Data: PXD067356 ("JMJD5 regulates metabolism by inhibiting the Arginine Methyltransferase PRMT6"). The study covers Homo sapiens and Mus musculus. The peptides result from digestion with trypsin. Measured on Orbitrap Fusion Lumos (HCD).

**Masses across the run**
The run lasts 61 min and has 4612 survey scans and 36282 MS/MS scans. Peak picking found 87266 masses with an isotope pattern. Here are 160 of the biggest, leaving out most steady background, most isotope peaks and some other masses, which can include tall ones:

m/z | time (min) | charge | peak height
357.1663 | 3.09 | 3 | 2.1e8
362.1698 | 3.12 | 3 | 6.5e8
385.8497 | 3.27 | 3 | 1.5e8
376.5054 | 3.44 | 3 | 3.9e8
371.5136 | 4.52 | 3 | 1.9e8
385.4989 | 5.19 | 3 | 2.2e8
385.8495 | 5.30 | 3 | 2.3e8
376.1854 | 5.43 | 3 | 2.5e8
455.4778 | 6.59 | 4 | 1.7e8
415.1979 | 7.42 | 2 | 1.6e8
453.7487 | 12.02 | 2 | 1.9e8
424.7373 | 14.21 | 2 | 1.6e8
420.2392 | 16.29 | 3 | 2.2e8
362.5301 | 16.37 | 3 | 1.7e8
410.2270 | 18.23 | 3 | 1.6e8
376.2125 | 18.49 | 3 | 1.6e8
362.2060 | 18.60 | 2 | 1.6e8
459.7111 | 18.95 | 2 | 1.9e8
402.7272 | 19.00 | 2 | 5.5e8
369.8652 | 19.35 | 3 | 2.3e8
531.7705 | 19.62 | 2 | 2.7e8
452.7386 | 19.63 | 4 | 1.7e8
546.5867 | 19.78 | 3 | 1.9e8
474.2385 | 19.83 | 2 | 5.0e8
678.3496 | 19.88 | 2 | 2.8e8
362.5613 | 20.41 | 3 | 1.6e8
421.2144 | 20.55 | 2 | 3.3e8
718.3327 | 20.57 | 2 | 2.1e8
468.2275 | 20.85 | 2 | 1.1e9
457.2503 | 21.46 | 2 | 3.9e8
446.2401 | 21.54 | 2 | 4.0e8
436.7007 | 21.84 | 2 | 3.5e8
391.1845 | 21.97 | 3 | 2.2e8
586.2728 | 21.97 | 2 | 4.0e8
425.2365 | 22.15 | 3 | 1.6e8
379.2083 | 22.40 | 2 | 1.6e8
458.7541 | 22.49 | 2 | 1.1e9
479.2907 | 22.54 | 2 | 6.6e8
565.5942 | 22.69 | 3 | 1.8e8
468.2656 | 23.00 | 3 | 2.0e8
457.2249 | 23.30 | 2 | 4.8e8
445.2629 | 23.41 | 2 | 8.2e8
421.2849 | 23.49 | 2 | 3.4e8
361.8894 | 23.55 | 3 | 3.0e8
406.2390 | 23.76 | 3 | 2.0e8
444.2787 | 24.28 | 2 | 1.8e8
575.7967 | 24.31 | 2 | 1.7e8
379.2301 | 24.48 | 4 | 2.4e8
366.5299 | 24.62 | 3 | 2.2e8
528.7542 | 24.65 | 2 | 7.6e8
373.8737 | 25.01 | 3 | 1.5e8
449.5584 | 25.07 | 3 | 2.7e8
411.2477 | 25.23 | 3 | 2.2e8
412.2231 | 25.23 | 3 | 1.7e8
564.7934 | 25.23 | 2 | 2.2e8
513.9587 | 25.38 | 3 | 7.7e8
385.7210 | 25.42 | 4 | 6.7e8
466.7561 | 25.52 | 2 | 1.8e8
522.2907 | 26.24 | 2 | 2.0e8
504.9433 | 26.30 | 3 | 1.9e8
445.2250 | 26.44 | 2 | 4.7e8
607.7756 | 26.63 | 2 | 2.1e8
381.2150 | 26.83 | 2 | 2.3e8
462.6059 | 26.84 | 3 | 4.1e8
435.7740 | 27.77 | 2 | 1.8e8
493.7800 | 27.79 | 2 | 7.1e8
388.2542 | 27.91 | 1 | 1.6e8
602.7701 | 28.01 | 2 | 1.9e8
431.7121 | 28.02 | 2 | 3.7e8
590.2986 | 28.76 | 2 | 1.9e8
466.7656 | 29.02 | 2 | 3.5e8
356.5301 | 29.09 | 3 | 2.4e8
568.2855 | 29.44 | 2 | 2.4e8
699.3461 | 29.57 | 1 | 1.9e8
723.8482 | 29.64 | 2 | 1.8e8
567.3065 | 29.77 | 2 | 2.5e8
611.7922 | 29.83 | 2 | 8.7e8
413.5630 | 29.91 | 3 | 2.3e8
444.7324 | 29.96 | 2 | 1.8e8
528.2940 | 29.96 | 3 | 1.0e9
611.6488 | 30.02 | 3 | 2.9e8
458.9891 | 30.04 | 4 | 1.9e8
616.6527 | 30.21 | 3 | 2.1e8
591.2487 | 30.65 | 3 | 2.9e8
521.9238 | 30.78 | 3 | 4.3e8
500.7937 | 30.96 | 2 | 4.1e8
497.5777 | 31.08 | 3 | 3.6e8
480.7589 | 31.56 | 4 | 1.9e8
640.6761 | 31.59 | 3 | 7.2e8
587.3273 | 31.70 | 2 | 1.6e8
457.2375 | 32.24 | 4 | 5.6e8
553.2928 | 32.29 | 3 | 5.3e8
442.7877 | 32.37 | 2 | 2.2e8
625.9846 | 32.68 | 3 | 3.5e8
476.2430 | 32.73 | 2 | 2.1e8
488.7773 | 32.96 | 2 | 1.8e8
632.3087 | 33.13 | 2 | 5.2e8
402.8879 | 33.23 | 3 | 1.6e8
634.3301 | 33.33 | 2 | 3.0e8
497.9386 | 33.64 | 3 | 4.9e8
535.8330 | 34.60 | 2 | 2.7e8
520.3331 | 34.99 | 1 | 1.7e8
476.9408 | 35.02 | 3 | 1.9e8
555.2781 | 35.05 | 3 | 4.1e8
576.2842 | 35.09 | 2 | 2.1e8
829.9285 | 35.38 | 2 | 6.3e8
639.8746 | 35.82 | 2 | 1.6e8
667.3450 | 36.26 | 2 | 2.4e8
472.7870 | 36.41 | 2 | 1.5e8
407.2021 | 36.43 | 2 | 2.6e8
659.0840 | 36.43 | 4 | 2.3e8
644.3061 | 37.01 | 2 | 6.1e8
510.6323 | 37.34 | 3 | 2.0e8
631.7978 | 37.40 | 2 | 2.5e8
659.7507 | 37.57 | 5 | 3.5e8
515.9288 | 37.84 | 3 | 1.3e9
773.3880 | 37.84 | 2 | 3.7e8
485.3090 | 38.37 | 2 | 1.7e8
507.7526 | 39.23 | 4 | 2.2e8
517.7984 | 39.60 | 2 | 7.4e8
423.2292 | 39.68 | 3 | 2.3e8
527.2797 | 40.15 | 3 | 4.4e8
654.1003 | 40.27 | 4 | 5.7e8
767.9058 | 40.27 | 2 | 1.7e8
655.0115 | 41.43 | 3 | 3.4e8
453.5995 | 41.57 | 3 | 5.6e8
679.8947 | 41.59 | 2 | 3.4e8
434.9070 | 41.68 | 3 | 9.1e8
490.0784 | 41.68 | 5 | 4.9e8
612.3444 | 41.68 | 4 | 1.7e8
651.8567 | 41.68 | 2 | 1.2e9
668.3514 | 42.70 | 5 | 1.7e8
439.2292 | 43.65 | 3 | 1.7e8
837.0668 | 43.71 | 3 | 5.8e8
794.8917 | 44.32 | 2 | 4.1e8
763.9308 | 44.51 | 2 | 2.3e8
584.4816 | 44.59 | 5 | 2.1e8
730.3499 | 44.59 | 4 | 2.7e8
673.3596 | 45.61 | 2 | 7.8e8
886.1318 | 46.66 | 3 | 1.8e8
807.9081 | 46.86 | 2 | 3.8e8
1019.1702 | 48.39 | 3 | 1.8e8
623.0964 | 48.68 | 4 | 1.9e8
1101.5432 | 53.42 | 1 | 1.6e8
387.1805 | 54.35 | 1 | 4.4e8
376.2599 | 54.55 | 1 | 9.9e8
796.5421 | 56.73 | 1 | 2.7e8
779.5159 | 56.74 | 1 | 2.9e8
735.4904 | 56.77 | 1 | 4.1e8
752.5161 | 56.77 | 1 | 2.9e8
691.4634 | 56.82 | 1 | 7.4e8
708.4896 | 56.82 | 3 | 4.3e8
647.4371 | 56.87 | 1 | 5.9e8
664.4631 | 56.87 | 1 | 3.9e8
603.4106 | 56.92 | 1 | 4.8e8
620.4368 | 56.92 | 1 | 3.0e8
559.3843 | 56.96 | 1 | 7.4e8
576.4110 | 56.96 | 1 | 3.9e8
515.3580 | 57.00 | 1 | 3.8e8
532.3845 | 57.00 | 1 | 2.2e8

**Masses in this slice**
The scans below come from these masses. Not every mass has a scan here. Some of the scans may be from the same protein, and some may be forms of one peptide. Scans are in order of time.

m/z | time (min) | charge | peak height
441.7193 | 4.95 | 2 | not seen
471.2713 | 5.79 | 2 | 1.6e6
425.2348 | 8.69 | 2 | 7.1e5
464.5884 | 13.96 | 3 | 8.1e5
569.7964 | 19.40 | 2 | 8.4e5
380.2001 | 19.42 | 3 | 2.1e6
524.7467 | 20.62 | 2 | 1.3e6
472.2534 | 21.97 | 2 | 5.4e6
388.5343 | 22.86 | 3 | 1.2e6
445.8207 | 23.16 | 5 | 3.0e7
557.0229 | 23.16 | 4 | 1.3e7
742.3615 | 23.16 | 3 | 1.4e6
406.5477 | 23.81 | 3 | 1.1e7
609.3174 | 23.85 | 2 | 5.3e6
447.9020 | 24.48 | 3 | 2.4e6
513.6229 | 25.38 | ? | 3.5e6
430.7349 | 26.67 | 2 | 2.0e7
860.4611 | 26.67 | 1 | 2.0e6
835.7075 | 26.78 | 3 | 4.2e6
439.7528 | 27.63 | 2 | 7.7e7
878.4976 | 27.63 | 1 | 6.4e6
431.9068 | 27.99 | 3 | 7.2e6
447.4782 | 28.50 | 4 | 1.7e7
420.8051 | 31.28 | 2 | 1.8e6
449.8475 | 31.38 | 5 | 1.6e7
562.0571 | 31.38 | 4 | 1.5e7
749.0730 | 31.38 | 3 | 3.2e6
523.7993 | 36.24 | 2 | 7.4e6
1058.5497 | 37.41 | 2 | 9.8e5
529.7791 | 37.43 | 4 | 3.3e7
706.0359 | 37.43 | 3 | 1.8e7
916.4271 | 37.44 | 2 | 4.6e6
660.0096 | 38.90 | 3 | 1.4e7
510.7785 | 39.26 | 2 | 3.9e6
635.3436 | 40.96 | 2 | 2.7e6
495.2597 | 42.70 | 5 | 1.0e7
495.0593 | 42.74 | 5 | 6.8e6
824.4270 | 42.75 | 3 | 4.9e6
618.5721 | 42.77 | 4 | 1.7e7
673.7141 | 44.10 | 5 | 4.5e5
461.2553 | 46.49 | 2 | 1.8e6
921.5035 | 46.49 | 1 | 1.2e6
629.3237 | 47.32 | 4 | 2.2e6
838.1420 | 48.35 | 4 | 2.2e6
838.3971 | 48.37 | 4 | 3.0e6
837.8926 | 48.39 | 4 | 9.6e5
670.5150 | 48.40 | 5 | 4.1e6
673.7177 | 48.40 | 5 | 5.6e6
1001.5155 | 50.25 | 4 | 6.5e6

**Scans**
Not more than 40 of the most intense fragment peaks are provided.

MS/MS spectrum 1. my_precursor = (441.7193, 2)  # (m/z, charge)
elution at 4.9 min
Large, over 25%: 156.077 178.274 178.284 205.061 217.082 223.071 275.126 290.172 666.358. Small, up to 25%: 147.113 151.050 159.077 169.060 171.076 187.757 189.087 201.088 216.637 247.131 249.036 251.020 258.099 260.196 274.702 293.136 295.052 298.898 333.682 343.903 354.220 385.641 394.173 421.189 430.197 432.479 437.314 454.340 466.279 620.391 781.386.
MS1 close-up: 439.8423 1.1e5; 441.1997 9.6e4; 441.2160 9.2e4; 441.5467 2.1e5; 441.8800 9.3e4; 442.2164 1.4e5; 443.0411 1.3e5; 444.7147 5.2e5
Peak identities: {"147.113": "y1 +K", "466.279": "y3 +YR", "666.358": "y5 +AE", "333.682": "y5 2+", "781.386": "y6 +D", "217.082": "b2 +TD", "189.087": "a2"}
Ranking:
1. TDAEYRK (probable)

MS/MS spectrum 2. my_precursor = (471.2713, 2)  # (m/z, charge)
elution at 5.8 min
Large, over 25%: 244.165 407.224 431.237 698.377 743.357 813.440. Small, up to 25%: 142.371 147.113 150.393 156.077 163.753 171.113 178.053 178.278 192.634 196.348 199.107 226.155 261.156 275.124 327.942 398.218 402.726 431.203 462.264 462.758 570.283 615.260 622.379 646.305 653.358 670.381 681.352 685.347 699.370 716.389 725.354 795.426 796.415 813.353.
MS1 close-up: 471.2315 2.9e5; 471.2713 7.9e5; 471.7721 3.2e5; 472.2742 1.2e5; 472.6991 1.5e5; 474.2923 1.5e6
Peak identities: {"147.113": "y1 +K", "244.165": "y2 +P", "716.389": "y6", "813.440": "y7 +P", "407.224": "y7 2+", "226.155": "b2 +KP", "698.377": "b6", "795.426": "b7 +P", "398.218": "b7 2+", "796.415": "y7-NH3", "681.352": "b6-NH3", "670.381": "a6", "462.264": "parent-H2O 2+", "462.758": "parent-NH3 2+", "570.283": "internal PQRGM"}
Ranking:
1. KPQRGMPK (probable)

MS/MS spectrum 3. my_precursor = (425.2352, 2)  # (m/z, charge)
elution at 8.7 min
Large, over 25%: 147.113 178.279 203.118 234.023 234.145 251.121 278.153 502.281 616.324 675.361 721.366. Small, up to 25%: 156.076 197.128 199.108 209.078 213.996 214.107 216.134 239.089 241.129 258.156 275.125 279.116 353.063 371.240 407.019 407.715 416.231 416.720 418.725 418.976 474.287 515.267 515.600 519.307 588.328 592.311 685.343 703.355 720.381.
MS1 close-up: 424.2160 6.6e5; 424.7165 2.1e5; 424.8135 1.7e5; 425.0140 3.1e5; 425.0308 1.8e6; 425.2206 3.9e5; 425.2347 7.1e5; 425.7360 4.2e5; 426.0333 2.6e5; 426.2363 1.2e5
Peak identities: {"147.113": "y1 +K", "234.145": "y2 +S", "592.311": "y5 +LMN", "258.156": "b2 +TR", "371.240": "b3 +L", "502.281": "b4 +M", "616.324": "b5 +N", "703.355": "b6 +S", "216.134": "y2-H2O", "241.129": "b2-NH3", "685.343": "b6-H2O", "474.287": "a4", "588.328": "a5", "675.361": "a6", "416.231": "parent-H2O 2+", "416.720": "parent-NH3 2+"}
Ranking:
1. TRLMNSK (secure)

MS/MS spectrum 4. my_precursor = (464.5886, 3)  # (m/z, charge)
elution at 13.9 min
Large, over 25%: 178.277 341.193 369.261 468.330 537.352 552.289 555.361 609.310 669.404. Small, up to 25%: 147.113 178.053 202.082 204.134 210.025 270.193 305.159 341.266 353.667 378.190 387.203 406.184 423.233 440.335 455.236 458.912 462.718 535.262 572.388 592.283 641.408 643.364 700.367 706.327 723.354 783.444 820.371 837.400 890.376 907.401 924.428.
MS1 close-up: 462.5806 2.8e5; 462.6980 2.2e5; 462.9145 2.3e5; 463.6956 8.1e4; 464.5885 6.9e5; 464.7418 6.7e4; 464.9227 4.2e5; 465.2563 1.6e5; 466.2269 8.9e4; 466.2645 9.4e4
Peak identities: {"147.113": "y1 +K", "204.134": "y2 +G", "341.193": "y3 +H", "455.236": "y4 +N", "552.289": "y5 +P", "609.310": "y6 +G", "305.159": "y6 2+", "723.354": "y7 +N", "837.400": "y8 +N", "924.428": "y9 +S", "462.718": "y9 2+", "270.193": "b2 +RL", "369.261": "b3 +V", "468.330": "b4 +V", "555.361": "b5 +S", "669.404": "b6 +N", "783.444": "b7 +N", "535.262": "y5-NH3", "592.283": "y6-NH3", "706.327": "y7-NH3", "353.667": "y7-NH3 2+", "820.371": "y8-NH3", "907.401": "y9-NH3", "537.352": "b5-H2O", "341.266": "a3", "440.335": "a4", "641.408": "a6", "458.912": "parent-NH3 3+", "202.082": "internal SN", "406.184": "internal GPNH"}
Ranking:
1. RLVVSNNGPNHGK (secure)

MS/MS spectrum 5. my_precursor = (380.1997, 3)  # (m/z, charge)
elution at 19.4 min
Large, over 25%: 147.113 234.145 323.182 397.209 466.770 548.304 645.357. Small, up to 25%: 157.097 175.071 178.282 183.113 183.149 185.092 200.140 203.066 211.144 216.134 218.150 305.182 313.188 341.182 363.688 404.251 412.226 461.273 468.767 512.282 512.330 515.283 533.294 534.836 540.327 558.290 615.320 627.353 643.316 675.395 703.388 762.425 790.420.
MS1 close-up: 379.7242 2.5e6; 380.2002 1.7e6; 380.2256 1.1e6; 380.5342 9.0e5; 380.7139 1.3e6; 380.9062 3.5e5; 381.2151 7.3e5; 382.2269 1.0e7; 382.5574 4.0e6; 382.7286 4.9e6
Peak identities: {"147.113": "y1 +K", "234.145": "y2 +S", "397.209": "y3 +Y", "412.226": "y7 2+", "468.767": "y8 2+ +L", "512.282": "y9 2+ +S", "203.066": "b2 +DS", "643.316": "b6", "216.134": "y2-H2O", "175.071": "a2", "615.320": "a6"}
Ranking:
1. DSLRNGVYSK (secure)

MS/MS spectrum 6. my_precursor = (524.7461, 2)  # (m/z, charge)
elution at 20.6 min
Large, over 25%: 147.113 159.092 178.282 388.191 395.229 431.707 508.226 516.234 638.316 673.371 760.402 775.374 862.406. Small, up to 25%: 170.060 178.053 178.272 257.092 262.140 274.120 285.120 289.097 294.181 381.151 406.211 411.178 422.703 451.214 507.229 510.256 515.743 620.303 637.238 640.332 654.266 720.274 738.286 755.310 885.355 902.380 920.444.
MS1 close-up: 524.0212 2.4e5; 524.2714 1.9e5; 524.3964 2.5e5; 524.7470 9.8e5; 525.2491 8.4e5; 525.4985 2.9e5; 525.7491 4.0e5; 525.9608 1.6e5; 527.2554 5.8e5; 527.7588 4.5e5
Peak identities: {"147.113": "y1 +K", "294.181": "y2 +F", "395.229": "y3 +T", "510.256": "y4 +D", "638.316": "y5 +Q", "775.374": "y6 +H", "388.191": "y6 2+", "862.406": "y7 +S", "431.707": "y7 2+", "274.120": "b2 +WS", "411.178": "b3 +H", "654.266": "b5 +QD", "755.310": "b6 +T", "902.380": "b7 +F", "620.303": "y5-H2O", "422.703": "y7-H2O 2+", "637.238": "b5-NH3", "738.286": "b6-NH3", "885.355": "b7-NH3", "515.743": "parent-H2O 2+", "516.234": "parent-NH3 2+", "381.151": "internal HQD", "159.092": "immonium W"}
Ranking:
1. WSHQDTFK (secure)

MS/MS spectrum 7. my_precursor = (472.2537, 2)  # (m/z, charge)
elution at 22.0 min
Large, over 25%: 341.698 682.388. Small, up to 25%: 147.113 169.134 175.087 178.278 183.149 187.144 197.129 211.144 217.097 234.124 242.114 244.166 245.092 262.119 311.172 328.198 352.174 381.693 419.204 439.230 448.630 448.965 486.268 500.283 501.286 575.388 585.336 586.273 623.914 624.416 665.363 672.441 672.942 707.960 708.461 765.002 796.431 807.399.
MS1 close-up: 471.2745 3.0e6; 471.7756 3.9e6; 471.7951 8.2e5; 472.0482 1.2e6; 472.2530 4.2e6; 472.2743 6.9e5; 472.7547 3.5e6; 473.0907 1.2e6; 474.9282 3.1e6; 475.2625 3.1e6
Peak identities: {"147.113": "y1 +K", "244.166": "y2 +P", "486.268": "y4 +NQ", "585.336": "y5 +V", "682.388": "y6 +P", "341.698": "y6 2+", "796.431": "y7 +N", "262.119": "b2 +FN", "665.363": "y6-NH3", "245.092": "b2-NH3", "234.124": "a2", "169.134": "internal PV-CO", "197.129": "internal PV", "311.172": "internal NPV", "439.230": "internal PVNQ"}
Ranking:
1. FNPVNQPK (secure)

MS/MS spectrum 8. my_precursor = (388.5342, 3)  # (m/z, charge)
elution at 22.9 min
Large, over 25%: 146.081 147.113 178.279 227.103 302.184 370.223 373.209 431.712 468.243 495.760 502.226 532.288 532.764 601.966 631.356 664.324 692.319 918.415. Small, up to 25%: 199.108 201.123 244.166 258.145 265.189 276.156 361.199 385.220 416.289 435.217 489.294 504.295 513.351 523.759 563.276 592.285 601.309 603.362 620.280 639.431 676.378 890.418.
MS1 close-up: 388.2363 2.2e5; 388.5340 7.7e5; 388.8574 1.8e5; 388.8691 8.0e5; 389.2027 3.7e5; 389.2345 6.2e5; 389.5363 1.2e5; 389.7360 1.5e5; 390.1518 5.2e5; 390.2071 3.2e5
Peak identities: {"147.113": "y1 +K", "276.156": "y2 +E", "373.209": "y3 +P", "468.243": "y7 2+", "532.764": "y8 2+ +E", "385.220": "b3 +VER", "631.356": "b5 +VF", "258.145": "y2-H2O", "523.759": "y8-H2O 2+", "201.123": "a2", "603.362": "a5", "532.288": "internal ERVF", "563.276": "internal RVFC[Carbamidomethyl]"}
Ranking:
1. VERVFC[Carbamidomethyl]PEK (secure)

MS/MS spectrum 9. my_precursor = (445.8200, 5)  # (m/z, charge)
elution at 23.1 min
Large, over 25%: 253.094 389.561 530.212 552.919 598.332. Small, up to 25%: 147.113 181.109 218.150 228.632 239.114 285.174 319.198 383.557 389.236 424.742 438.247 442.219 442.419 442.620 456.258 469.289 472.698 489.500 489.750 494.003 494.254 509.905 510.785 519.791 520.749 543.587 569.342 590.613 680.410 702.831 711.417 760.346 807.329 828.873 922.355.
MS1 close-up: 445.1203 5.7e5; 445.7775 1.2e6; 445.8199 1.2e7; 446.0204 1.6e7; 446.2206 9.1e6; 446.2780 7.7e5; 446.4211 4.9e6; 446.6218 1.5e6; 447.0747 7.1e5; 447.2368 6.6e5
Peak identities: {"147.113": "y1 +K", "218.150": "y2 +A", "319.198": "y3 +T", "456.258": "y4 +H", "228.632": "y4 2+", "569.342": "y5 +I", "285.174": "y5 2+", "389.561": "y10 3+", "253.094": "b2 +HD", "472.698": "b7 2+", "530.212": "b8 2+ +D", "509.905": "b12 3+", "828.873": "b13 2+ +E", "552.919": "b13 3+", "590.613": "b14 3+ +I", "438.247": "y4-H2O", "442.219": "parent-H2O 5+", "442.419": "parent-NH3 5+", "239.114": "internal HT", "469.289": "internal QRAL", "442.620": "parent-NH3 5+ isotope"}
Ranking:
1. HDQREYDDQRALEIHTAK (secure)

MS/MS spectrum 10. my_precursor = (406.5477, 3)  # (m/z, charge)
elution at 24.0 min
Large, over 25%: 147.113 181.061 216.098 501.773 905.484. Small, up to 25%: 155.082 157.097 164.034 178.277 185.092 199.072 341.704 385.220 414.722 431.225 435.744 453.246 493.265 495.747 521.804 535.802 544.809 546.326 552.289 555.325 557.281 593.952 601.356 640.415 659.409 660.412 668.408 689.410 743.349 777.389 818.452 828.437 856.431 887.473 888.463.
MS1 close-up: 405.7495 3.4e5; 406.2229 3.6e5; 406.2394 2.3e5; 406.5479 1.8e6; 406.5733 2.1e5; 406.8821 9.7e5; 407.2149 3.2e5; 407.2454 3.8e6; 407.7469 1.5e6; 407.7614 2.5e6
Peak identities: {"147.113": "y1 +K", "689.410": "y5", "818.452": "y6 +E", "905.484": "y7 +S", "453.246": "y7 2+", "501.773": "y8 2+ +P", "216.098": "b2 +SQ", "887.473": "y7-H2O", "888.463": "y7-NH3", "493.265": "y8-NH3 2+", "199.072": "b2-NH3", "157.097": "internal PS-CO", "185.092": "internal PS", "743.349": "internal PSESRW"}
Ranking:
1. SQPSESRWLK (secure)

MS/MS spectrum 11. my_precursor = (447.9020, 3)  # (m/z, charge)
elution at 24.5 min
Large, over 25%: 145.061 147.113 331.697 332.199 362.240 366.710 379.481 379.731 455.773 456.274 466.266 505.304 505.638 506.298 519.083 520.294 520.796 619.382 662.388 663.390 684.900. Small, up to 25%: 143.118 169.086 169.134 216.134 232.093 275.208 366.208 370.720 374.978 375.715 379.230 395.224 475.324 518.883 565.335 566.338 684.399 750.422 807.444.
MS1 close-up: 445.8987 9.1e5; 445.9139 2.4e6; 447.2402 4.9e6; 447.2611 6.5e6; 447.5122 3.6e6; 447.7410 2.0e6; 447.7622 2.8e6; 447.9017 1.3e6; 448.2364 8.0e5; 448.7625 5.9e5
Peak identities: no assignments
Ranking: no reliable match

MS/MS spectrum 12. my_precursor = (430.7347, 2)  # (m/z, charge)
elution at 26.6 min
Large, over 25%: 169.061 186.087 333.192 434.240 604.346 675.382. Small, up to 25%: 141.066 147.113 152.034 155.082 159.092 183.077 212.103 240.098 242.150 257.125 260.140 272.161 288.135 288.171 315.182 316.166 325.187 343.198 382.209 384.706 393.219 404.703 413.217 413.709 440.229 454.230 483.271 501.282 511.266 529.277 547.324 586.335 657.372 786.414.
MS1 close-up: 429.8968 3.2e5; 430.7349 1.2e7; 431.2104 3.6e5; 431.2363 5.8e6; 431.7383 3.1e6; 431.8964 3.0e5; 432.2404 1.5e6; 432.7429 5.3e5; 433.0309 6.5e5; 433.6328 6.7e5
Peak identities: {"147.113": "y1 +K", "333.192": "y2 +W", "434.240": "y3 +T", "547.324": "y4 +L", "604.346": "y5 +G", "675.382": "y6 +A", "186.087": "b2 +GQ", "257.125": "b3 +A", "315.182": "y2-H2O", "316.166": "y2-NH3", "586.335": "y5-H2O", "657.372": "y6-H2O", "786.414": "y7-NH3", "393.219": "y7-H2O 2+", "169.061": "b2-NH3", "240.098": "b3-NH3", "242.150": "internal AGL", "260.140": "internal TW-CO", "272.161": "internal GLT", "288.135": "internal TW", "343.198": "internal AGLT", "159.092": "immonium W"}
Ranking:
1. GQAGLTWK (secure)

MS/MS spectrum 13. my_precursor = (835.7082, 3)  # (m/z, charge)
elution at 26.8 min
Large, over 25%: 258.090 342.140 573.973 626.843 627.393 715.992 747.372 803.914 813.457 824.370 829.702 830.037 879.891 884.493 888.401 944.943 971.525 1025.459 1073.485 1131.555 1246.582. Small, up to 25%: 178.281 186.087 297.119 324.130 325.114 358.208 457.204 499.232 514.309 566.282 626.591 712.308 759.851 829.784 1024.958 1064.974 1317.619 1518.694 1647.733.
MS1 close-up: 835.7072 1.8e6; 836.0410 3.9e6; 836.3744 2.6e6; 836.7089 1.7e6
Peak identities: {"358.208": "y4", "514.309": "y5 +R", "627.393": "y6 +L", "813.457": "y8 +GE", "884.493": "y9 +A", "971.525": "y10 +S", "1131.555": "y11 +C[Carbamidomethyl]", "566.282": "y11 2+", "1246.582": "y12 +D", "1317.619": "y13 +A", "1518.694": "y15 +NS", "759.851": "y15 2+", "1647.733": "y16 +E", "824.370": "y16 2+", "888.401": "y17 2+ +Q", "944.943": "y18 2+ +L", "1024.958": "y19 2+ +C[Carbamidomethyl]", "1073.485": "y20 2+ +P", "186.087": "b2 +QG", "457.204": "b5 +SSP", "879.891": "y17-NH3 2+", "1064.974": "y20-NH3 2+", "342.140": "b4-H2O", "712.308": "b7-H2O", "829.702": "parent-H2O 3+", "830.037": "parent-NH3 3+", "258.090": "internal PC[Carbamidomethyl]", "499.232": "internal PC[Carbamidomethyl]LQ", "1025.459": "y19 2+ isotope"}
Ranking:
1. QGSSPC[Carbamidomethyl]LQENSADC[Carbamidomethyl]SAGELRGPGK (secure)

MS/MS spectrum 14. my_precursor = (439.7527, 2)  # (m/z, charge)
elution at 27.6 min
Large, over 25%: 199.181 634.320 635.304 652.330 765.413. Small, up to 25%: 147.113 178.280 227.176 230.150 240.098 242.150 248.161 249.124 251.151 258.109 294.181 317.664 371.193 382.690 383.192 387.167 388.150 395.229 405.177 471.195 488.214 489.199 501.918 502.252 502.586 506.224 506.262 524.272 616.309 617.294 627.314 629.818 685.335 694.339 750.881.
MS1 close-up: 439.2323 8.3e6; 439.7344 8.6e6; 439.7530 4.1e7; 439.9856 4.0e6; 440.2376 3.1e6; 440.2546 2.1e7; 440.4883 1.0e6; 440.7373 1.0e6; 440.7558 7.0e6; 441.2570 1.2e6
Peak identities: {"147.113": "y1 +K", "248.161": "y2 +T", "395.229": "y3 +F", "524.272": "y4 +E", "652.330": "y5 +Q", "765.413": "y6 +I", "227.176": "b2 +LI", "230.150": "y2-H2O", "506.262": "y4-H2O", "634.320": "y5-H2O", "635.304": "y5-NH3", "317.664": "y5-H2O 2+", "199.181": "a2", "240.098": "internal QE-H2O", "242.150": "internal IQ", "249.124": "internal FT", "258.109": "internal QE", "371.193": "internal IQE", "387.167": "internal QEF-H2O", "405.177": "internal QEF", "506.224": "internal QEFT"}
Ranking:
1. LIQEFTK (secure)

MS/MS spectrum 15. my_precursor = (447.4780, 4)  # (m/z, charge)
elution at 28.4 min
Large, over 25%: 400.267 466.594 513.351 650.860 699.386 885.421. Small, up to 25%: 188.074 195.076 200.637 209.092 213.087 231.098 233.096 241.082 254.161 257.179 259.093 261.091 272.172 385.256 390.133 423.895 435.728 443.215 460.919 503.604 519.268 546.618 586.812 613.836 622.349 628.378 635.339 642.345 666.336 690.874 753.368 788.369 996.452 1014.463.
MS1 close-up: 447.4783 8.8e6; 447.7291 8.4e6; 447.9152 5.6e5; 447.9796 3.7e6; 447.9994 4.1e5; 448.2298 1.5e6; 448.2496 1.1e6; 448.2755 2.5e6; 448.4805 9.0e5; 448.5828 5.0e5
Peak identities: {"400.267": "y3 +PRK", "200.637": "y3 2+", "513.351": "y4 +L", "257.179": "y4 2+", "628.378": "y5 +D", "622.349": "y10 2+", "650.860": "y11 2+ +G", "699.386": "y12 2+ +P", "466.594": "y12 3+", "261.091": "b2 +ME", "390.133": "b3 +E", "613.836": "y10-NH3 2+", "642.345": "y11-NH3 2+", "690.874": "y12-NH3 2+", "233.096": "a2", "231.098": "internal EE-CO", "241.082": "internal EE-H2O", "254.161": "internal PR", "259.093": "internal EE", "519.268": "internal RFSQ"}
Ranking:
1. MEEPGPRFSQDLPRK (secure)

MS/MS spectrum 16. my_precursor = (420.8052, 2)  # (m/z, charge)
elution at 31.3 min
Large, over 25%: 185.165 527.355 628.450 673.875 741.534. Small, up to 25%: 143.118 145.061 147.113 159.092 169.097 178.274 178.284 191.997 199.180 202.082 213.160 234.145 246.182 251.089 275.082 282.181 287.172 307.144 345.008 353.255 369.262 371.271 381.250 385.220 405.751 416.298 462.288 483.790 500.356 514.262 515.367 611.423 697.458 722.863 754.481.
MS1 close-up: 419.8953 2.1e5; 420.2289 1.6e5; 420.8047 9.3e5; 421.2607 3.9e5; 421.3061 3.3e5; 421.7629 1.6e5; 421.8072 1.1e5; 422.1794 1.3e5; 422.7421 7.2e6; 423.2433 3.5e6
Peak identities: {"147.113": "y1 +K", "416.298": "y3 +RL", "515.367": "y4 +V", "628.450": "y5 +L", "741.534": "y6 +L", "371.271": "y6 2+", "213.160": "b2 +VL", "611.423": "y5-NH3", "185.165": "a2", "369.262": "internal LVR"}
Ranking:
1. VLLVRLK (favoured)
2. VLLVKIR (outside chance)
Different peptides fit this precursor.

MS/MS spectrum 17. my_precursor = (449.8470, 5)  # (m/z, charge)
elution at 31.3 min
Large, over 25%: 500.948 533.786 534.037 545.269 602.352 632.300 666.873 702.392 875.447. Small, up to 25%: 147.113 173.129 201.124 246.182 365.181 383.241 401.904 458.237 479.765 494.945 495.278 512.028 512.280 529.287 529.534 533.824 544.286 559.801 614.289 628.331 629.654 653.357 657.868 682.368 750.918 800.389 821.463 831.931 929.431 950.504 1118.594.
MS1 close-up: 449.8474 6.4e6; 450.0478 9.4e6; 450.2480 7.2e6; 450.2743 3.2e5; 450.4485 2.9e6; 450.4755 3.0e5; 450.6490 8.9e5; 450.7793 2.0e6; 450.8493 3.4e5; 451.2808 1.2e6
Peak identities: {"147.113": "y1 +K", "246.182": "y2 +V", "383.241": "y3 +H", "512.280": "y4 +E", "533.824": "y9 2+", "602.352": "y10 2+ +H", "401.904": "y10 3+", "666.873": "y11 2+ +E", "702.392": "y12 2+ +A", "750.918": "y13 2+ +P", "500.948": "y13 3+", "653.357": "y17 3+", "682.368": "y18 3+ +S", "201.124": "b2 +LS", "657.868": "y11-H2O 2+", "173.129": "a2", "458.237": "internal VRSD"}
Ranking:
1. LSSVRSDPAEHLRTAIEHVK (secure)

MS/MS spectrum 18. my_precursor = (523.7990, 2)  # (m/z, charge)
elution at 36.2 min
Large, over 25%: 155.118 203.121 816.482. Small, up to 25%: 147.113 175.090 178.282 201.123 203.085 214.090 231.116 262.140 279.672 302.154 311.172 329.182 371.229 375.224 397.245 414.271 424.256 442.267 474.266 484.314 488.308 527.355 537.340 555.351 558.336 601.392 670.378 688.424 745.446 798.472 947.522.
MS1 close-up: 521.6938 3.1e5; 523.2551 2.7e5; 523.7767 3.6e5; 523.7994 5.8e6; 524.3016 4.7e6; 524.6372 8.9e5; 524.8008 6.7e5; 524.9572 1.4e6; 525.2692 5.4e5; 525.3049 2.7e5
Peak identities: {"147.113": "y1 +K", "262.140": "y2 +D", "375.224": "y3 +L", "488.308": "y4 +L", "601.392": "y5 +L", "688.424": "y6 +S", "745.446": "y7 +G", "816.482": "y8 +A", "947.522": "y9 +M", "474.266": "y9 2+", "231.116": "b2 +VM", "302.154": "b3 +A", "798.472": "y8-H2O", "203.121": "a2", "175.090": "internal MA-CO", "201.123": "internal SL", "203.085": "internal MA", "329.182": "internal AGSL", "371.229": "internal GSLL"}
Ranking:
1. VMAGSLLLDK (secure)

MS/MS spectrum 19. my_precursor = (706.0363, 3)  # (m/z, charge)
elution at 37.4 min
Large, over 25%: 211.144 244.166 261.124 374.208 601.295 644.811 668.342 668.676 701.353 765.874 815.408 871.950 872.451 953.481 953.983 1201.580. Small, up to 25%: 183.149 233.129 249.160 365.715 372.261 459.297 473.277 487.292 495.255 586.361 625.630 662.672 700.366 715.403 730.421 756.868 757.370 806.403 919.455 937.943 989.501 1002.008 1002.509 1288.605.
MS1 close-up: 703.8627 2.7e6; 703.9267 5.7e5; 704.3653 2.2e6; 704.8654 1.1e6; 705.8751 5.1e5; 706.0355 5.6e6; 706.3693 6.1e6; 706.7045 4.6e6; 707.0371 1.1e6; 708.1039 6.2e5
Peak identities: {"244.166": "y2 +PK", "372.261": "y3 +K", "730.421": "y6 +SRD", "365.715": "y6 2+", "989.501": "y9 +GSD", "495.255": "y9 2+", "1201.580": "y11 +PD", "601.295": "y11 2+", "1288.605": "y12 +S", "644.811": "y12 2+", "701.353": "y13 2+ +L", "765.874": "y14 2+ +E", "871.950": "y16 2+ +LV", "953.481": "y17 2+ +Y", "1002.008": "y18 2+ +P", "668.342": "y18 3+", "211.144": "b2 +LP", "374.208": "b3 +Y", "487.292": "b4 +L", "586.361": "b5 +V", "715.403": "b6 +E", "815.408": "b15 2+", "756.868": "y14-H2O 2+", "806.403": "b15-H2O 2+", "183.149": "a2", "459.297": "a4", "700.366": "parent-NH3 3+", "233.129": "internal PY-CO", "261.124": "internal PY", "473.277": "internal PYLV", "668.676": "y18 3+ isotope", "757.370": "y14-H2O 2+ isotope", "872.451": "y16 2+ isotope", "953.983": "y17 2+ isotope", "1002.509": "y18 2+ isotope"}
Ranking:
1. LPYLVELSPDGSDSRDKPK (secure)

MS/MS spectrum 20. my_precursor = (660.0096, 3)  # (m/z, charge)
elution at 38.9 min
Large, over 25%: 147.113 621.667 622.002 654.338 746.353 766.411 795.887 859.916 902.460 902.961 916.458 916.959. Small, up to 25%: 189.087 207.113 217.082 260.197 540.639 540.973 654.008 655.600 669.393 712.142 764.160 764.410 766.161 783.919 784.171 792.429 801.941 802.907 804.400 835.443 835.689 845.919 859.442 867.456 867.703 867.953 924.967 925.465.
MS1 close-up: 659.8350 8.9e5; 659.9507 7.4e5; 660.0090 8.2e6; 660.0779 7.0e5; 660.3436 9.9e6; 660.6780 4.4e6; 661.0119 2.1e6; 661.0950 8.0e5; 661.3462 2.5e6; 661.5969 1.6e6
Peak identities: {"147.113": "y1 +K", "260.197": "y2 +L", "540.639": "y13 3+", "621.667": "y15 3+ +NE", "746.353": "b12 2+", "795.887": "b13 2+ +V", "859.916": "b14 2+ +Q", "916.458": "b15 2+ +L", "801.941": "y13-NH3 2+", "654.008": "parent-H2O 3+", "654.338": "parent-NH3 3+", "540.973": "y13 3+ isotope", "622.002": "y15 3+ isotope", "916.959": "b15 2+ isotope"}
Ranking:
1. DNEWRLSFARSEVQLK (probable)

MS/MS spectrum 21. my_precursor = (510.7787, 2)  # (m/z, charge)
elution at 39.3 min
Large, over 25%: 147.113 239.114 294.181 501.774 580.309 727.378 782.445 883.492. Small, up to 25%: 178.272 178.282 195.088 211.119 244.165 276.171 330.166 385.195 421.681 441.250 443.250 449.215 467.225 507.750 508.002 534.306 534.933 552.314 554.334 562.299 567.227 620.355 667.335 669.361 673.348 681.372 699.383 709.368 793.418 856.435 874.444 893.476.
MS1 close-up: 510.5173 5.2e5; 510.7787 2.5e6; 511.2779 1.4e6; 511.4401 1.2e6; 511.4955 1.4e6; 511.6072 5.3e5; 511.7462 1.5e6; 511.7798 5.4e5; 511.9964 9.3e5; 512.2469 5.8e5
Peak identities: {"147.113": "y1 +K", "294.181": "y2 +F", "441.250": "y3 +F", "554.334": "y4 +I", "669.361": "y5 +D", "782.445": "y6 +L", "883.492": "y7 +T", "239.114": "b2 +HT", "467.225": "b4 +LD", "580.309": "b5 +I", "727.378": "b6 +F", "874.444": "b7 +F", "276.171": "y2-H2O", "449.215": "b4-H2O", "562.299": "b5-H2O", "709.368": "b6-H2O", "856.435": "b7-H2O", "211.119": "a2", "552.314": "a5", "699.383": "a6", "501.774": "parent-H2O 2+", "330.166": "internal TLD", "443.250": "internal TLDI"}
Ranking:
1. HTLDIFFK (secure)

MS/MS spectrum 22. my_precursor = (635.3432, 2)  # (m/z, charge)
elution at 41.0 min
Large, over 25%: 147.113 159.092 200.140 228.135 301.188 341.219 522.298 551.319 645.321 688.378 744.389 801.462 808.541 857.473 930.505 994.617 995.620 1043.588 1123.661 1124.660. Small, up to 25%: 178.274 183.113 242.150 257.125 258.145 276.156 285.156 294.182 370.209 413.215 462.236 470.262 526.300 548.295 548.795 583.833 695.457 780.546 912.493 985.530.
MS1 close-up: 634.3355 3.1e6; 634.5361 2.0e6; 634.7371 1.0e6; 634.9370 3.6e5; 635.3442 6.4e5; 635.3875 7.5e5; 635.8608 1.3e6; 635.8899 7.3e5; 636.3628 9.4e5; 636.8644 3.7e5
Peak identities: {"147.113": "y1 +K", "301.188": "y3 +PG", "645.321": "y6 +TEN", "744.389": "y7 +V", "857.473": "y8 +L", "985.530": "y9 +Q", "285.156": "b2 +[Carbamyl]-LQ", "413.215": "b3 +Q", "526.300": "b4 +L", "548.295": "y10-H2O 2+", "341.219": "internal QLV", "370.209": "internal QQL"}
Ranking:
1. [Carbamyl]-LQQLVTENPGK (probable)

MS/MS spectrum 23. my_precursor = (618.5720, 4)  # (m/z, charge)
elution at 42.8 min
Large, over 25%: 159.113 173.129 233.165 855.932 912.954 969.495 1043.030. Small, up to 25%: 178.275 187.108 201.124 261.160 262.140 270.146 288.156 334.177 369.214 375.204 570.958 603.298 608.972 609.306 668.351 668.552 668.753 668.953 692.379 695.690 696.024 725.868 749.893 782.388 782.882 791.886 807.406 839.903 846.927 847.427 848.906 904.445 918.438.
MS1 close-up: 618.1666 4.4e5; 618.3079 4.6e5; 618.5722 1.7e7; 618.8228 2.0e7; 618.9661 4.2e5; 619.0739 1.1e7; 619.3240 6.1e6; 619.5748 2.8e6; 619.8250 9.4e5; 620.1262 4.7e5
Peak identities: {"262.140": "y2 +DK", "692.379": "y11 2+", "749.893": "y12 2+ +D", "807.406": "y13 2+ +D", "855.932": "y14 2+ +P", "570.958": "y14 3+", "912.954": "y15 2+ +N", "608.972": "y15 3+", "969.495": "y16 2+ +I", "1043.030": "y17 2+ +F", "695.690": "y17 3+", "201.124": "b2 +SI", "288.156": "b3 +S", "846.927": "y14-H2O 2+", "847.427": "y14-NH3 2+", "270.146": "b3-H2O", "369.214": "b4-H2O", "173.129": "a2", "159.113": "internal SV-CO", "187.108": "internal SV", "233.165": "internal FI-CO", "261.160": "internal FI", "334.177": "internal SVF", "375.204": "internal FIN", "609.306": "y15 3+ isotope", "696.024": "y17 3+ isotope"}
Ranking:
1. SISVFINPDDVTRPHFRIDDK (secure)

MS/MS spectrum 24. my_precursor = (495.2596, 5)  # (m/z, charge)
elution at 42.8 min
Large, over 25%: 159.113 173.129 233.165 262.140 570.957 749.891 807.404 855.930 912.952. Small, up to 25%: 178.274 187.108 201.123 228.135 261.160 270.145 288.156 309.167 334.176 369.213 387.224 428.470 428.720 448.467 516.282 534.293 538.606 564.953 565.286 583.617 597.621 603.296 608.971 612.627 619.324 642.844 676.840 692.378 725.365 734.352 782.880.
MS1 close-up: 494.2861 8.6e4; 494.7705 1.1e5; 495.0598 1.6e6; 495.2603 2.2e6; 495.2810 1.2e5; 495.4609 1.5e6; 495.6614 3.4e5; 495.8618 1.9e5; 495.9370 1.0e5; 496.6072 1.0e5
Peak identities: {"262.140": "y2 +DK", "642.844": "y10 2+", "692.378": "y11 2+ +V", "749.891": "y12 2+ +D", "807.404": "y13 2+ +D", "538.606": "y13 3+", "855.930": "y14 2+ +P", "570.957": "y14 3+", "912.952": "y15 2+ +N", "608.971": "y15 3+", "201.123": "b2 +SI", "288.156": "b3 +S", "387.224": "b4 +V", "534.293": "b5 +F", "270.145": "b3-H2O", "369.213": "b4-H2O", "516.282": "b5-H2O", "173.129": "a2", "159.113": "internal SV-CO", "187.108": "internal SV", "228.135": "internal IN", "233.165": "internal FI-CO", "261.160": "internal FI", "334.176": "internal SVF"}
Ranking:
1. SISVFINPDDVTRPHFRIDDK via the M+1 peak (secure)

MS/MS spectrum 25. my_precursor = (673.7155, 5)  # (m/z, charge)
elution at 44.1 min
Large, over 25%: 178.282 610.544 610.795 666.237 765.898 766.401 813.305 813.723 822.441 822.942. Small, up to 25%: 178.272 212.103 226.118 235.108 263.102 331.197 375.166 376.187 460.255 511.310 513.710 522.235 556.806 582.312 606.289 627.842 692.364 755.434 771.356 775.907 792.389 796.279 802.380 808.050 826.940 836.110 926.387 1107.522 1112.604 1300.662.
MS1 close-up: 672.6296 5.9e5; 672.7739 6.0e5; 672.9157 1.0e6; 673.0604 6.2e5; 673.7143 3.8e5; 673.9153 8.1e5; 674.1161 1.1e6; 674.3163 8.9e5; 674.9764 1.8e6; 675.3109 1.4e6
Peak identities: {"511.310": "y4", "755.434": "y6 +ML", "1300.662": "y11", "775.907": "y13 2+ +HL", "1107.522": "y18 2+", "813.723": "y20 3+ +PQ", "666.237": "b5", "813.305": "b6 +F", "926.387": "b7 +I", "796.279": "b6-NH3", "375.166": "internal PNY", "522.235": "internal PNYF"}
Ranking:
1. MC[Carbamidomethyl]PNYFIPQC[Carbamidomethyl]NM[Oxidation]LEHLSEETVMLHARK (probable)

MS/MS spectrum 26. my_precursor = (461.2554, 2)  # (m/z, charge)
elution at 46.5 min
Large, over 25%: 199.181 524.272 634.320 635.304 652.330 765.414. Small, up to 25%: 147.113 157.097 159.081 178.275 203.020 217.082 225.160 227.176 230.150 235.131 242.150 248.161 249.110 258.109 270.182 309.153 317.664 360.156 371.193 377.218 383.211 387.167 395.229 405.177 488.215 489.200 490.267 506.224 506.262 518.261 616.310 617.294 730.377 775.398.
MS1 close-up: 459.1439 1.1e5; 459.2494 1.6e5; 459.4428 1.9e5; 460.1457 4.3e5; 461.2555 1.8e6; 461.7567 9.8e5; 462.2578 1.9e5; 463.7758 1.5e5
Relative to scan 14, the neutral mass is about 43.01 Da heavier. Recurring here: scan 14's y1, y2, y3, y4, y5 and y6. Shifted by that mass: that scan's b2 to 270.182.
Peak identities: {"147.113": "y1 +K", "248.161": "y2 +T", "395.229": "y3 +F", "524.272": "y4 +E", "652.330": "y5 +Q", "765.414": "y6 +I", "383.211": "y6 2+", "157.097": "b1 +[Carbamyl]-L", "270.182": "b2 +I", "775.398": "b6", "230.150": "y2-H2O", "377.218": "y3-H2O", "506.262": "y4-H2O", "634.320": "y5-H2O", "635.304": "y5-NH3", "317.664": "y5-H2O 2+", "242.150": "internal IQ", "258.109": "internal QE", "371.193": "internal IQE", "387.167": "internal QEF-H2O", "405.177": "internal QEF", "506.224": "internal QEFT", "518.261": "internal IQEF"}
Ranking:
1. [Carbamyl]-LIQEFTK (probable)

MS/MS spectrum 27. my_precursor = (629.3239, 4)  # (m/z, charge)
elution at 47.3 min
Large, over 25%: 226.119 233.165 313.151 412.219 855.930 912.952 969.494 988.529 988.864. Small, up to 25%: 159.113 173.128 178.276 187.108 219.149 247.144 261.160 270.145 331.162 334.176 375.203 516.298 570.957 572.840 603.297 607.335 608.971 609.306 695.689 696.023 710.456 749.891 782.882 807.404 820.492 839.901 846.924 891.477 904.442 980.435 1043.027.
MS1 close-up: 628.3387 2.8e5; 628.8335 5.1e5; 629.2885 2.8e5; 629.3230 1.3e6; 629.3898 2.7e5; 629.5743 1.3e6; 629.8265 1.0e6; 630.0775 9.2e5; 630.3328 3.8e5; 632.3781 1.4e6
Peak identities: {"749.891": "y12 2+", "807.404": "y13 2+ +D", "855.930": "y14 2+ +P", "570.957": "y14 3+", "912.952": "y15 2+ +N", "608.971": "y15 3+", "969.494": "y16 2+ +I", "1043.027": "y17 2+ +F", "695.689": "y17 3+", "331.162": "b3 +[Carbamyl]-SIS", "846.924": "y14-H2O 2+", "904.442": "y15-NH3 2+", "226.119": "b2-H2O", "313.151": "b3-H2O", "412.219": "b4-H2O", "159.113": "internal SV-CO", "187.108": "internal SV", "219.149": "internal VF-CO", "233.165": "internal FI-CO", "247.144": "internal VF", "261.160": "internal FI", "334.176": "internal SVF", "375.203": "internal FIN", "609.306": "y15 3+ isotope", "696.023": "y17 3+ isotope"}
Ranking:
1. [Carbamyl]-SISVFINPDDVTRPHFRIDDK (uncertain)

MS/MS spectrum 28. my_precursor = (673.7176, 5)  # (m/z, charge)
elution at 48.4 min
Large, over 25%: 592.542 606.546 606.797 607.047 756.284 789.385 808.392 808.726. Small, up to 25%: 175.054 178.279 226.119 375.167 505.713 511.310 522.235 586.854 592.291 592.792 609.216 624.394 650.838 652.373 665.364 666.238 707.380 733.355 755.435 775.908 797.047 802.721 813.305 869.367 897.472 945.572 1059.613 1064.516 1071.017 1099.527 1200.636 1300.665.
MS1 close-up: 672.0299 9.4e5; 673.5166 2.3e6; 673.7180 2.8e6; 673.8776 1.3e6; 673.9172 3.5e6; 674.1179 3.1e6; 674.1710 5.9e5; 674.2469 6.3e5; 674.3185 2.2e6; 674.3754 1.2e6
The same precursor as scan 25, but 4 min later. Recurring here: scan 25's b5, b6, y4, y6, y11 and y13 2+.
Peak identities: {"511.310": "y4", "624.394": "y5 +L", "755.435": "y6 +M", "1300.665": "y11", "650.838": "y11 2+", "707.380": "y12 2+ +L", "775.908": "y13 2+ +H", "666.238": "b5", "813.305": "b6 +F"}
Ranking:
1. MC[Carbamidomethyl]PNYFIPQC[Carbamidomethyl]NM[Oxidation]LEHLSEETVMLHARK (probable)

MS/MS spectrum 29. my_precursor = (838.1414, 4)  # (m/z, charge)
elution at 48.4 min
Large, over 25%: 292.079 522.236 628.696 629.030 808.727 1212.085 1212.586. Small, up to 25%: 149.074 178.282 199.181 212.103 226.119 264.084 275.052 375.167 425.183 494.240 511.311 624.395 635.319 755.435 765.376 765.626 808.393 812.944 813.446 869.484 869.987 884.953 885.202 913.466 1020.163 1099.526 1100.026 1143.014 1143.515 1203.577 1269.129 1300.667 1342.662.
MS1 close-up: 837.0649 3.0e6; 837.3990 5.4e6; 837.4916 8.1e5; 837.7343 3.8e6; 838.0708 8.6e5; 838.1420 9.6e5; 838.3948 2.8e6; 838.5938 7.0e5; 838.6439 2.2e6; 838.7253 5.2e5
Peak identities: {"511.311": "y4", "624.395": "y5 +L", "755.435": "y6 +M", "1300.667": "y11", "1099.526": "y18 2+", "1212.085": "y20 2+ +PQ", "808.393": "y20 3+", "292.079": "b2 +MC[Carbamidomethyl]", "1203.577": "y20-NH3 2+", "264.084": "a2", "808.727": "y20 3+ isotope", "1100.026": "y18 2+ isotope", "1212.586": "y20 2+ isotope"}
Ranking:
1. MC[Carbamidomethyl]PNYFIPQC[Carbamidomethyl]NMLEHLSEETVMLHARK via the M+1 peak (favoured)
2. MC[Carbamidomethyl]PNYFIPQC[Carbamidomethyl]N[Deamidated]MLEHLSEETVMLHARK (outside chance)
A deamidated peptide is hard to tell from a heavier isotope of the unmodified one.

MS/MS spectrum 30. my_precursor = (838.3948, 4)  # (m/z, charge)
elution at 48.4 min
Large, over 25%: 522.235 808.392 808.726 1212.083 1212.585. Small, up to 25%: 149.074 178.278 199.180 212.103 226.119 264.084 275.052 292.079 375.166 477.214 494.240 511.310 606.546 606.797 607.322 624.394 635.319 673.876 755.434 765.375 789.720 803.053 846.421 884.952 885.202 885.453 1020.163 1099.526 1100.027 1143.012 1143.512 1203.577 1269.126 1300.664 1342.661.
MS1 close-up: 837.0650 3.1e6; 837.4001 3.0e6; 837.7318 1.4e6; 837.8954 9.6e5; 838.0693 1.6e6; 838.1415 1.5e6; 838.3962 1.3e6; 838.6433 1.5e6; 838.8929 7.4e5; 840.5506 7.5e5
Peak identities: {"511.310": "y4", "624.394": "y5 +L", "755.434": "y6 +M", "607.322": "y10 2+", "1300.664": "y11 +S", "1099.526": "y18 2+", "1212.083": "y20 2+ +PQ", "808.392": "y20 3+", "292.079": "b2 +MC[Carbamidomethyl]", "1203.577": "y20-NH3 2+", "264.084": "a2", "375.166": "internal PNY", "522.235": "internal PNYF", "635.319": "internal PNYFI", "808.726": "y20 3+ isotope", "1100.027": "y18 2+ isotope", "1212.585": "y20 2+ isotope"}
Ranking:
1. MC[Carbamidomethyl]PNYFIPQC[Carbamidomethyl]NMLEHLSEETVMLHARK via the M+2 peak (probable)

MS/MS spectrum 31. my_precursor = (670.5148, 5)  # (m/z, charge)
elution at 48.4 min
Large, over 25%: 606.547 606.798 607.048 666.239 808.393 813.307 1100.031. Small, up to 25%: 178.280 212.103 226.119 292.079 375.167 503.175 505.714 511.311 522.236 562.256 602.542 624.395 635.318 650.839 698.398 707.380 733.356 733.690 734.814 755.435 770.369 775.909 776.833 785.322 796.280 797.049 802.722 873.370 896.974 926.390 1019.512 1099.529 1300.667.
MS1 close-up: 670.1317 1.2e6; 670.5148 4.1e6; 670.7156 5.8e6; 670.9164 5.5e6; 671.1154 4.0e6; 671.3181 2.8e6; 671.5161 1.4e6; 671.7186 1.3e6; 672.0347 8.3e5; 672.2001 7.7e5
Compared with scan 25, this peptide measures about 16.00 Da lighter. Shared peaks include scan 25's b5, b6, b7, y4, y6, y11 and y13 2+. Moved by the same mass, divided by the ion's charge: scan 25's y18 2+ to 1099.529, y20 3+ to 808.393.
Peak identities: {"511.311": "y4", "624.395": "y5 +L", "755.435": "y6 +M", "1300.667": "y11", "650.839": "y11 2+", "707.380": "y12 2+ +L", "775.909": "y13 2+ +H", "896.974": "y15 2+ +LE", "1019.512": "y17 2+ +NM", "1099.529": "y18 2+ +C[Carbamidomethyl]", "733.356": "y18 3+", "808.393": "y20 3+ +PQ", "292.079": "b2 +MC[Carbamidomethyl]", "503.175": "b4 +PN", "666.239": "b5 +Y", "813.307": "b6 +F", "926.390": "b7 +I", "796.280": "b6-NH3", "212.103": "internal PN", "226.119": "internal PQ", "375.167": "internal PNY", "522.236": "internal PNYF", "635.318": "internal PNYFI", "733.690": "y18 3+ isotope", "1100.031": "y18 2+ isotope"}
Ranking:
1. MC[Carbamidomethyl]PNYFIPQC[Carbamidomethyl]NMLEHLSEETVMLHARK (secure)

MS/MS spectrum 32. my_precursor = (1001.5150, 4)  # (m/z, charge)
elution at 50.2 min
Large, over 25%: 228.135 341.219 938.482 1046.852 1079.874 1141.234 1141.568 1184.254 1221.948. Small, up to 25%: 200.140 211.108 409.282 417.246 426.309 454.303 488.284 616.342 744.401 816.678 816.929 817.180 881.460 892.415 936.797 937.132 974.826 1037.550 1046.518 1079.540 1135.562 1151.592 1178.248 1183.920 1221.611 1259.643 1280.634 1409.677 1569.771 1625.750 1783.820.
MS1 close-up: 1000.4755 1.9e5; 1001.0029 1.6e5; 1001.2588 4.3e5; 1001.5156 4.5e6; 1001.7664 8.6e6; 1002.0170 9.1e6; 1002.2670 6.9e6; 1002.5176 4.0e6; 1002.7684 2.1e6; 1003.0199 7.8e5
Peak identities: {"417.246": "y4", "488.284": "y5 +A", "616.342": "y6 +Q", "744.401": "y7 +Q", "881.460": "y8 +H", "938.482": "y9 +G", "1037.550": "y10 +V", "1151.592": "y11 +N", "1280.634": "y12 +E", "1409.677": "y13 +E", "1625.750": "y15 +SE", "1783.820": "y17 +SA", "892.415": "y17 2+", "936.797": "y26 3+", "1046.518": "y29 3+ +SEL", "1079.540": "y30 3+ +V", "1141.234": "y32 3+ +GQ", "1183.920": "y33 3+ +Q", "1221.611": "y34 3+ +L", "228.135": "b2 +LN", "341.219": "b3 +L", "454.303": "b4 +L", "211.108": "b2-NH3", "200.140": "a2", "426.309": "a4", "937.132": "y26 3+ isotope", "1046.852": "y29 3+ isotope", "1079.874": "y30 3+ isotope", "1141.568": "y32 3+ isotope", "1184.254": "y33 3+ isotope", "1221.948": "y34 3+ isotope"}
Ranking:
1. LNLLQGQVSELPLRSLEETVSASEEENVGHQQAGNVK (secure)

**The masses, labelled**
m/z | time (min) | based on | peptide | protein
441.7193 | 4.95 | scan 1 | TDAEYRK | CYFIP1
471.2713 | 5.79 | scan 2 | KPQRGMPK | MB21D2
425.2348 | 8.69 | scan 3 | TRLMNSK | SLC25A10
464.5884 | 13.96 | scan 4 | RLVVSNNGPNHGK | ERI2
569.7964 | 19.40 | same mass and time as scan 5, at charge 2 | DSLRNGVYSK | FRMD4B
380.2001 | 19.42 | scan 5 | DSLRNGVYSK | FRMD4B
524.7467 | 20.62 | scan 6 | WSHQDTFK | POLK
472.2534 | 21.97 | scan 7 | FNPVNQPK | POLK
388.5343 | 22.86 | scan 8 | VERVFC[Carbamidomethyl]PEK | GSE1
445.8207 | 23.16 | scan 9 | HDQREYDDQRALEIHTAK | MB21D2
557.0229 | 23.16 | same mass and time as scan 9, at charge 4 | HDQREYDDQRALEIHTAK | MB21D2
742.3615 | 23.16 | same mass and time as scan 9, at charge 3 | HDQREYDDQRALEIHTAK | MB21D2
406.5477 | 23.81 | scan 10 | SQPSESRWLK | MRNIP
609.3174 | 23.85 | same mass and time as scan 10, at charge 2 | SQPSESRWLK | MRNIP
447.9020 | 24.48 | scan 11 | unknown | -
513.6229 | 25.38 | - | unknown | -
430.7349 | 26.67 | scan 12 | GQAGLTWK | MRNIP
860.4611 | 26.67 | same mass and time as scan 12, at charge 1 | GQAGLTWK | MRNIP
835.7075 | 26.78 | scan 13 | QGSSPC[Carbamidomethyl]LQENSADC[Carbamidomethyl]SAGELRGPGK | MRNIP
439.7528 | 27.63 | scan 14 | LIQEFTK | MB21D2
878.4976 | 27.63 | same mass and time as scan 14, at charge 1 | LIQEFTK | MB21D2
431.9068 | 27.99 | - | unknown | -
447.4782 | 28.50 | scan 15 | MEEPGPRFSQDLPRK | MRNIP
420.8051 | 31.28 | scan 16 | VLLVRLK (uncertain) | PRKCI (or a close relative), if the peptide is right
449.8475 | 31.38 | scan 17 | LSSVRSDPAEHLRTAIEHVK | MB21D2
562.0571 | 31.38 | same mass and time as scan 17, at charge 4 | LSSVRSDPAEHLRTAIEHVK | MB21D2
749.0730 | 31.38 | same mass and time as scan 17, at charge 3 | LSSVRSDPAEHLRTAIEHVK | MB21D2
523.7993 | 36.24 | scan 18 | VMAGSLLLDK | CYFIP1
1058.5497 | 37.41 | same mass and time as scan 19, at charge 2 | LPYLVELSPDGSDSRDKPK | AFDN (or a close relative)
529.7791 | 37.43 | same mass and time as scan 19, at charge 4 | LPYLVELSPDGSDSRDKPK | AFDN (or a close relative)
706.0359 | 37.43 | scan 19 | LPYLVELSPDGSDSRDKPK | AFDN (or a close relative)
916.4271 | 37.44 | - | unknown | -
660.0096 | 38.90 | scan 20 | DNEWRLSFARSEVQLK | MB21D2
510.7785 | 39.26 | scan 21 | HTLDIFFK | POLK
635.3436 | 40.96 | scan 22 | [Carbamyl]-LQQLVTENPGK | MB21D2
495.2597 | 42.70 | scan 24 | SISVFINPDDVTRPHFRIDDK via the M+1 peak | MB21D2
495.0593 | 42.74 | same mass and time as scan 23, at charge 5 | SISVFINPDDVTRPHFRIDDK | MB21D2
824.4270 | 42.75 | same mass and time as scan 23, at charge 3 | SISVFINPDDVTRPHFRIDDK | MB21D2
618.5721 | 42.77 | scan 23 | SISVFINPDDVTRPHFRIDDK | MB21D2
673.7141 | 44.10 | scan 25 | MC[Carbamidomethyl]PNYFIPQC[Carbamidomethyl]NM[Oxidation]LEHLSEETVMLHARK | MB21D2
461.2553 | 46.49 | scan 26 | [Carbamyl]-LIQEFTK | MB21D2
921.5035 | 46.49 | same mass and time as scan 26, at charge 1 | [Carbamyl]-LIQEFTK | MB21D2
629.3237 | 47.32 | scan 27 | [Carbamyl]-SISVFINPDDVTRPHFRIDDK (only a guess) | MB21D2, if the peptide is right
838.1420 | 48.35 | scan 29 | MC[Carbamidomethyl]PNYFIPQC[Carbamidomethyl]NMLEHLSEETVMLHARK via the M+1 peak (uncertain) | MB21D2
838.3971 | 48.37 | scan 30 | MC[Carbamidomethyl]PNYFIPQC[Carbamidomethyl]NMLEHLSEETVMLHARK via the M+2 peak | MB21D2
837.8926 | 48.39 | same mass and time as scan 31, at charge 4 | MC[Carbamidomethyl]PNYFIPQC[Carbamidomethyl]NMLEHLSEETVMLHARK | MB21D2
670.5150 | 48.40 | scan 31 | MC[Carbamidomethyl]PNYFIPQC[Carbamidomethyl]NMLEHLSEETVMLHARK | MB21D2
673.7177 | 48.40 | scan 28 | MC[Carbamidomethyl]PNYFIPQC[Carbamidomethyl]NM[Oxidation]LEHLSEETVMLHARK | MB21D2
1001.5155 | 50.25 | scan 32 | LNLLQGQVSELPLRSLEETVSASEEENVGHQQAGNVK | MRNIP

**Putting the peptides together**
- Scans 1 and 18: 2 peptides of Cytoplasmic FMR1-interacting protein 1 (CYFIP1, Q7L576). These scans cover residues 383-389 and 716-725 of its 1253 residues.
- Scans 2, 9, 14, 17, 20, 22, 23, 24, 25, 26, 28, 29, 30 and 31: 8 peptides of Nucleotidyltransferase MB21D2 (MB21D2, Q8IYB1). These scans cover residues 39-63, 202-209, 284-299, 373-419 and 458-489 of its 491 residues. Scan 27 may belong here too.
- Scans 6, 7 and 21: 3 peptides of DNA polymerase kappa (POLK, Q9UBT6). These scans cover residues 577-584, 815-822 and 863-870 of its 870 residues.
- Scans 10, 12, 13, 15 and 32: 5 peptides of MRN complex-interacting protein (MRNIP, Q6NTE8). These scans cover residues 59-95, 100-109, 135-149, 180-187 and 190-213 of its 343 residues.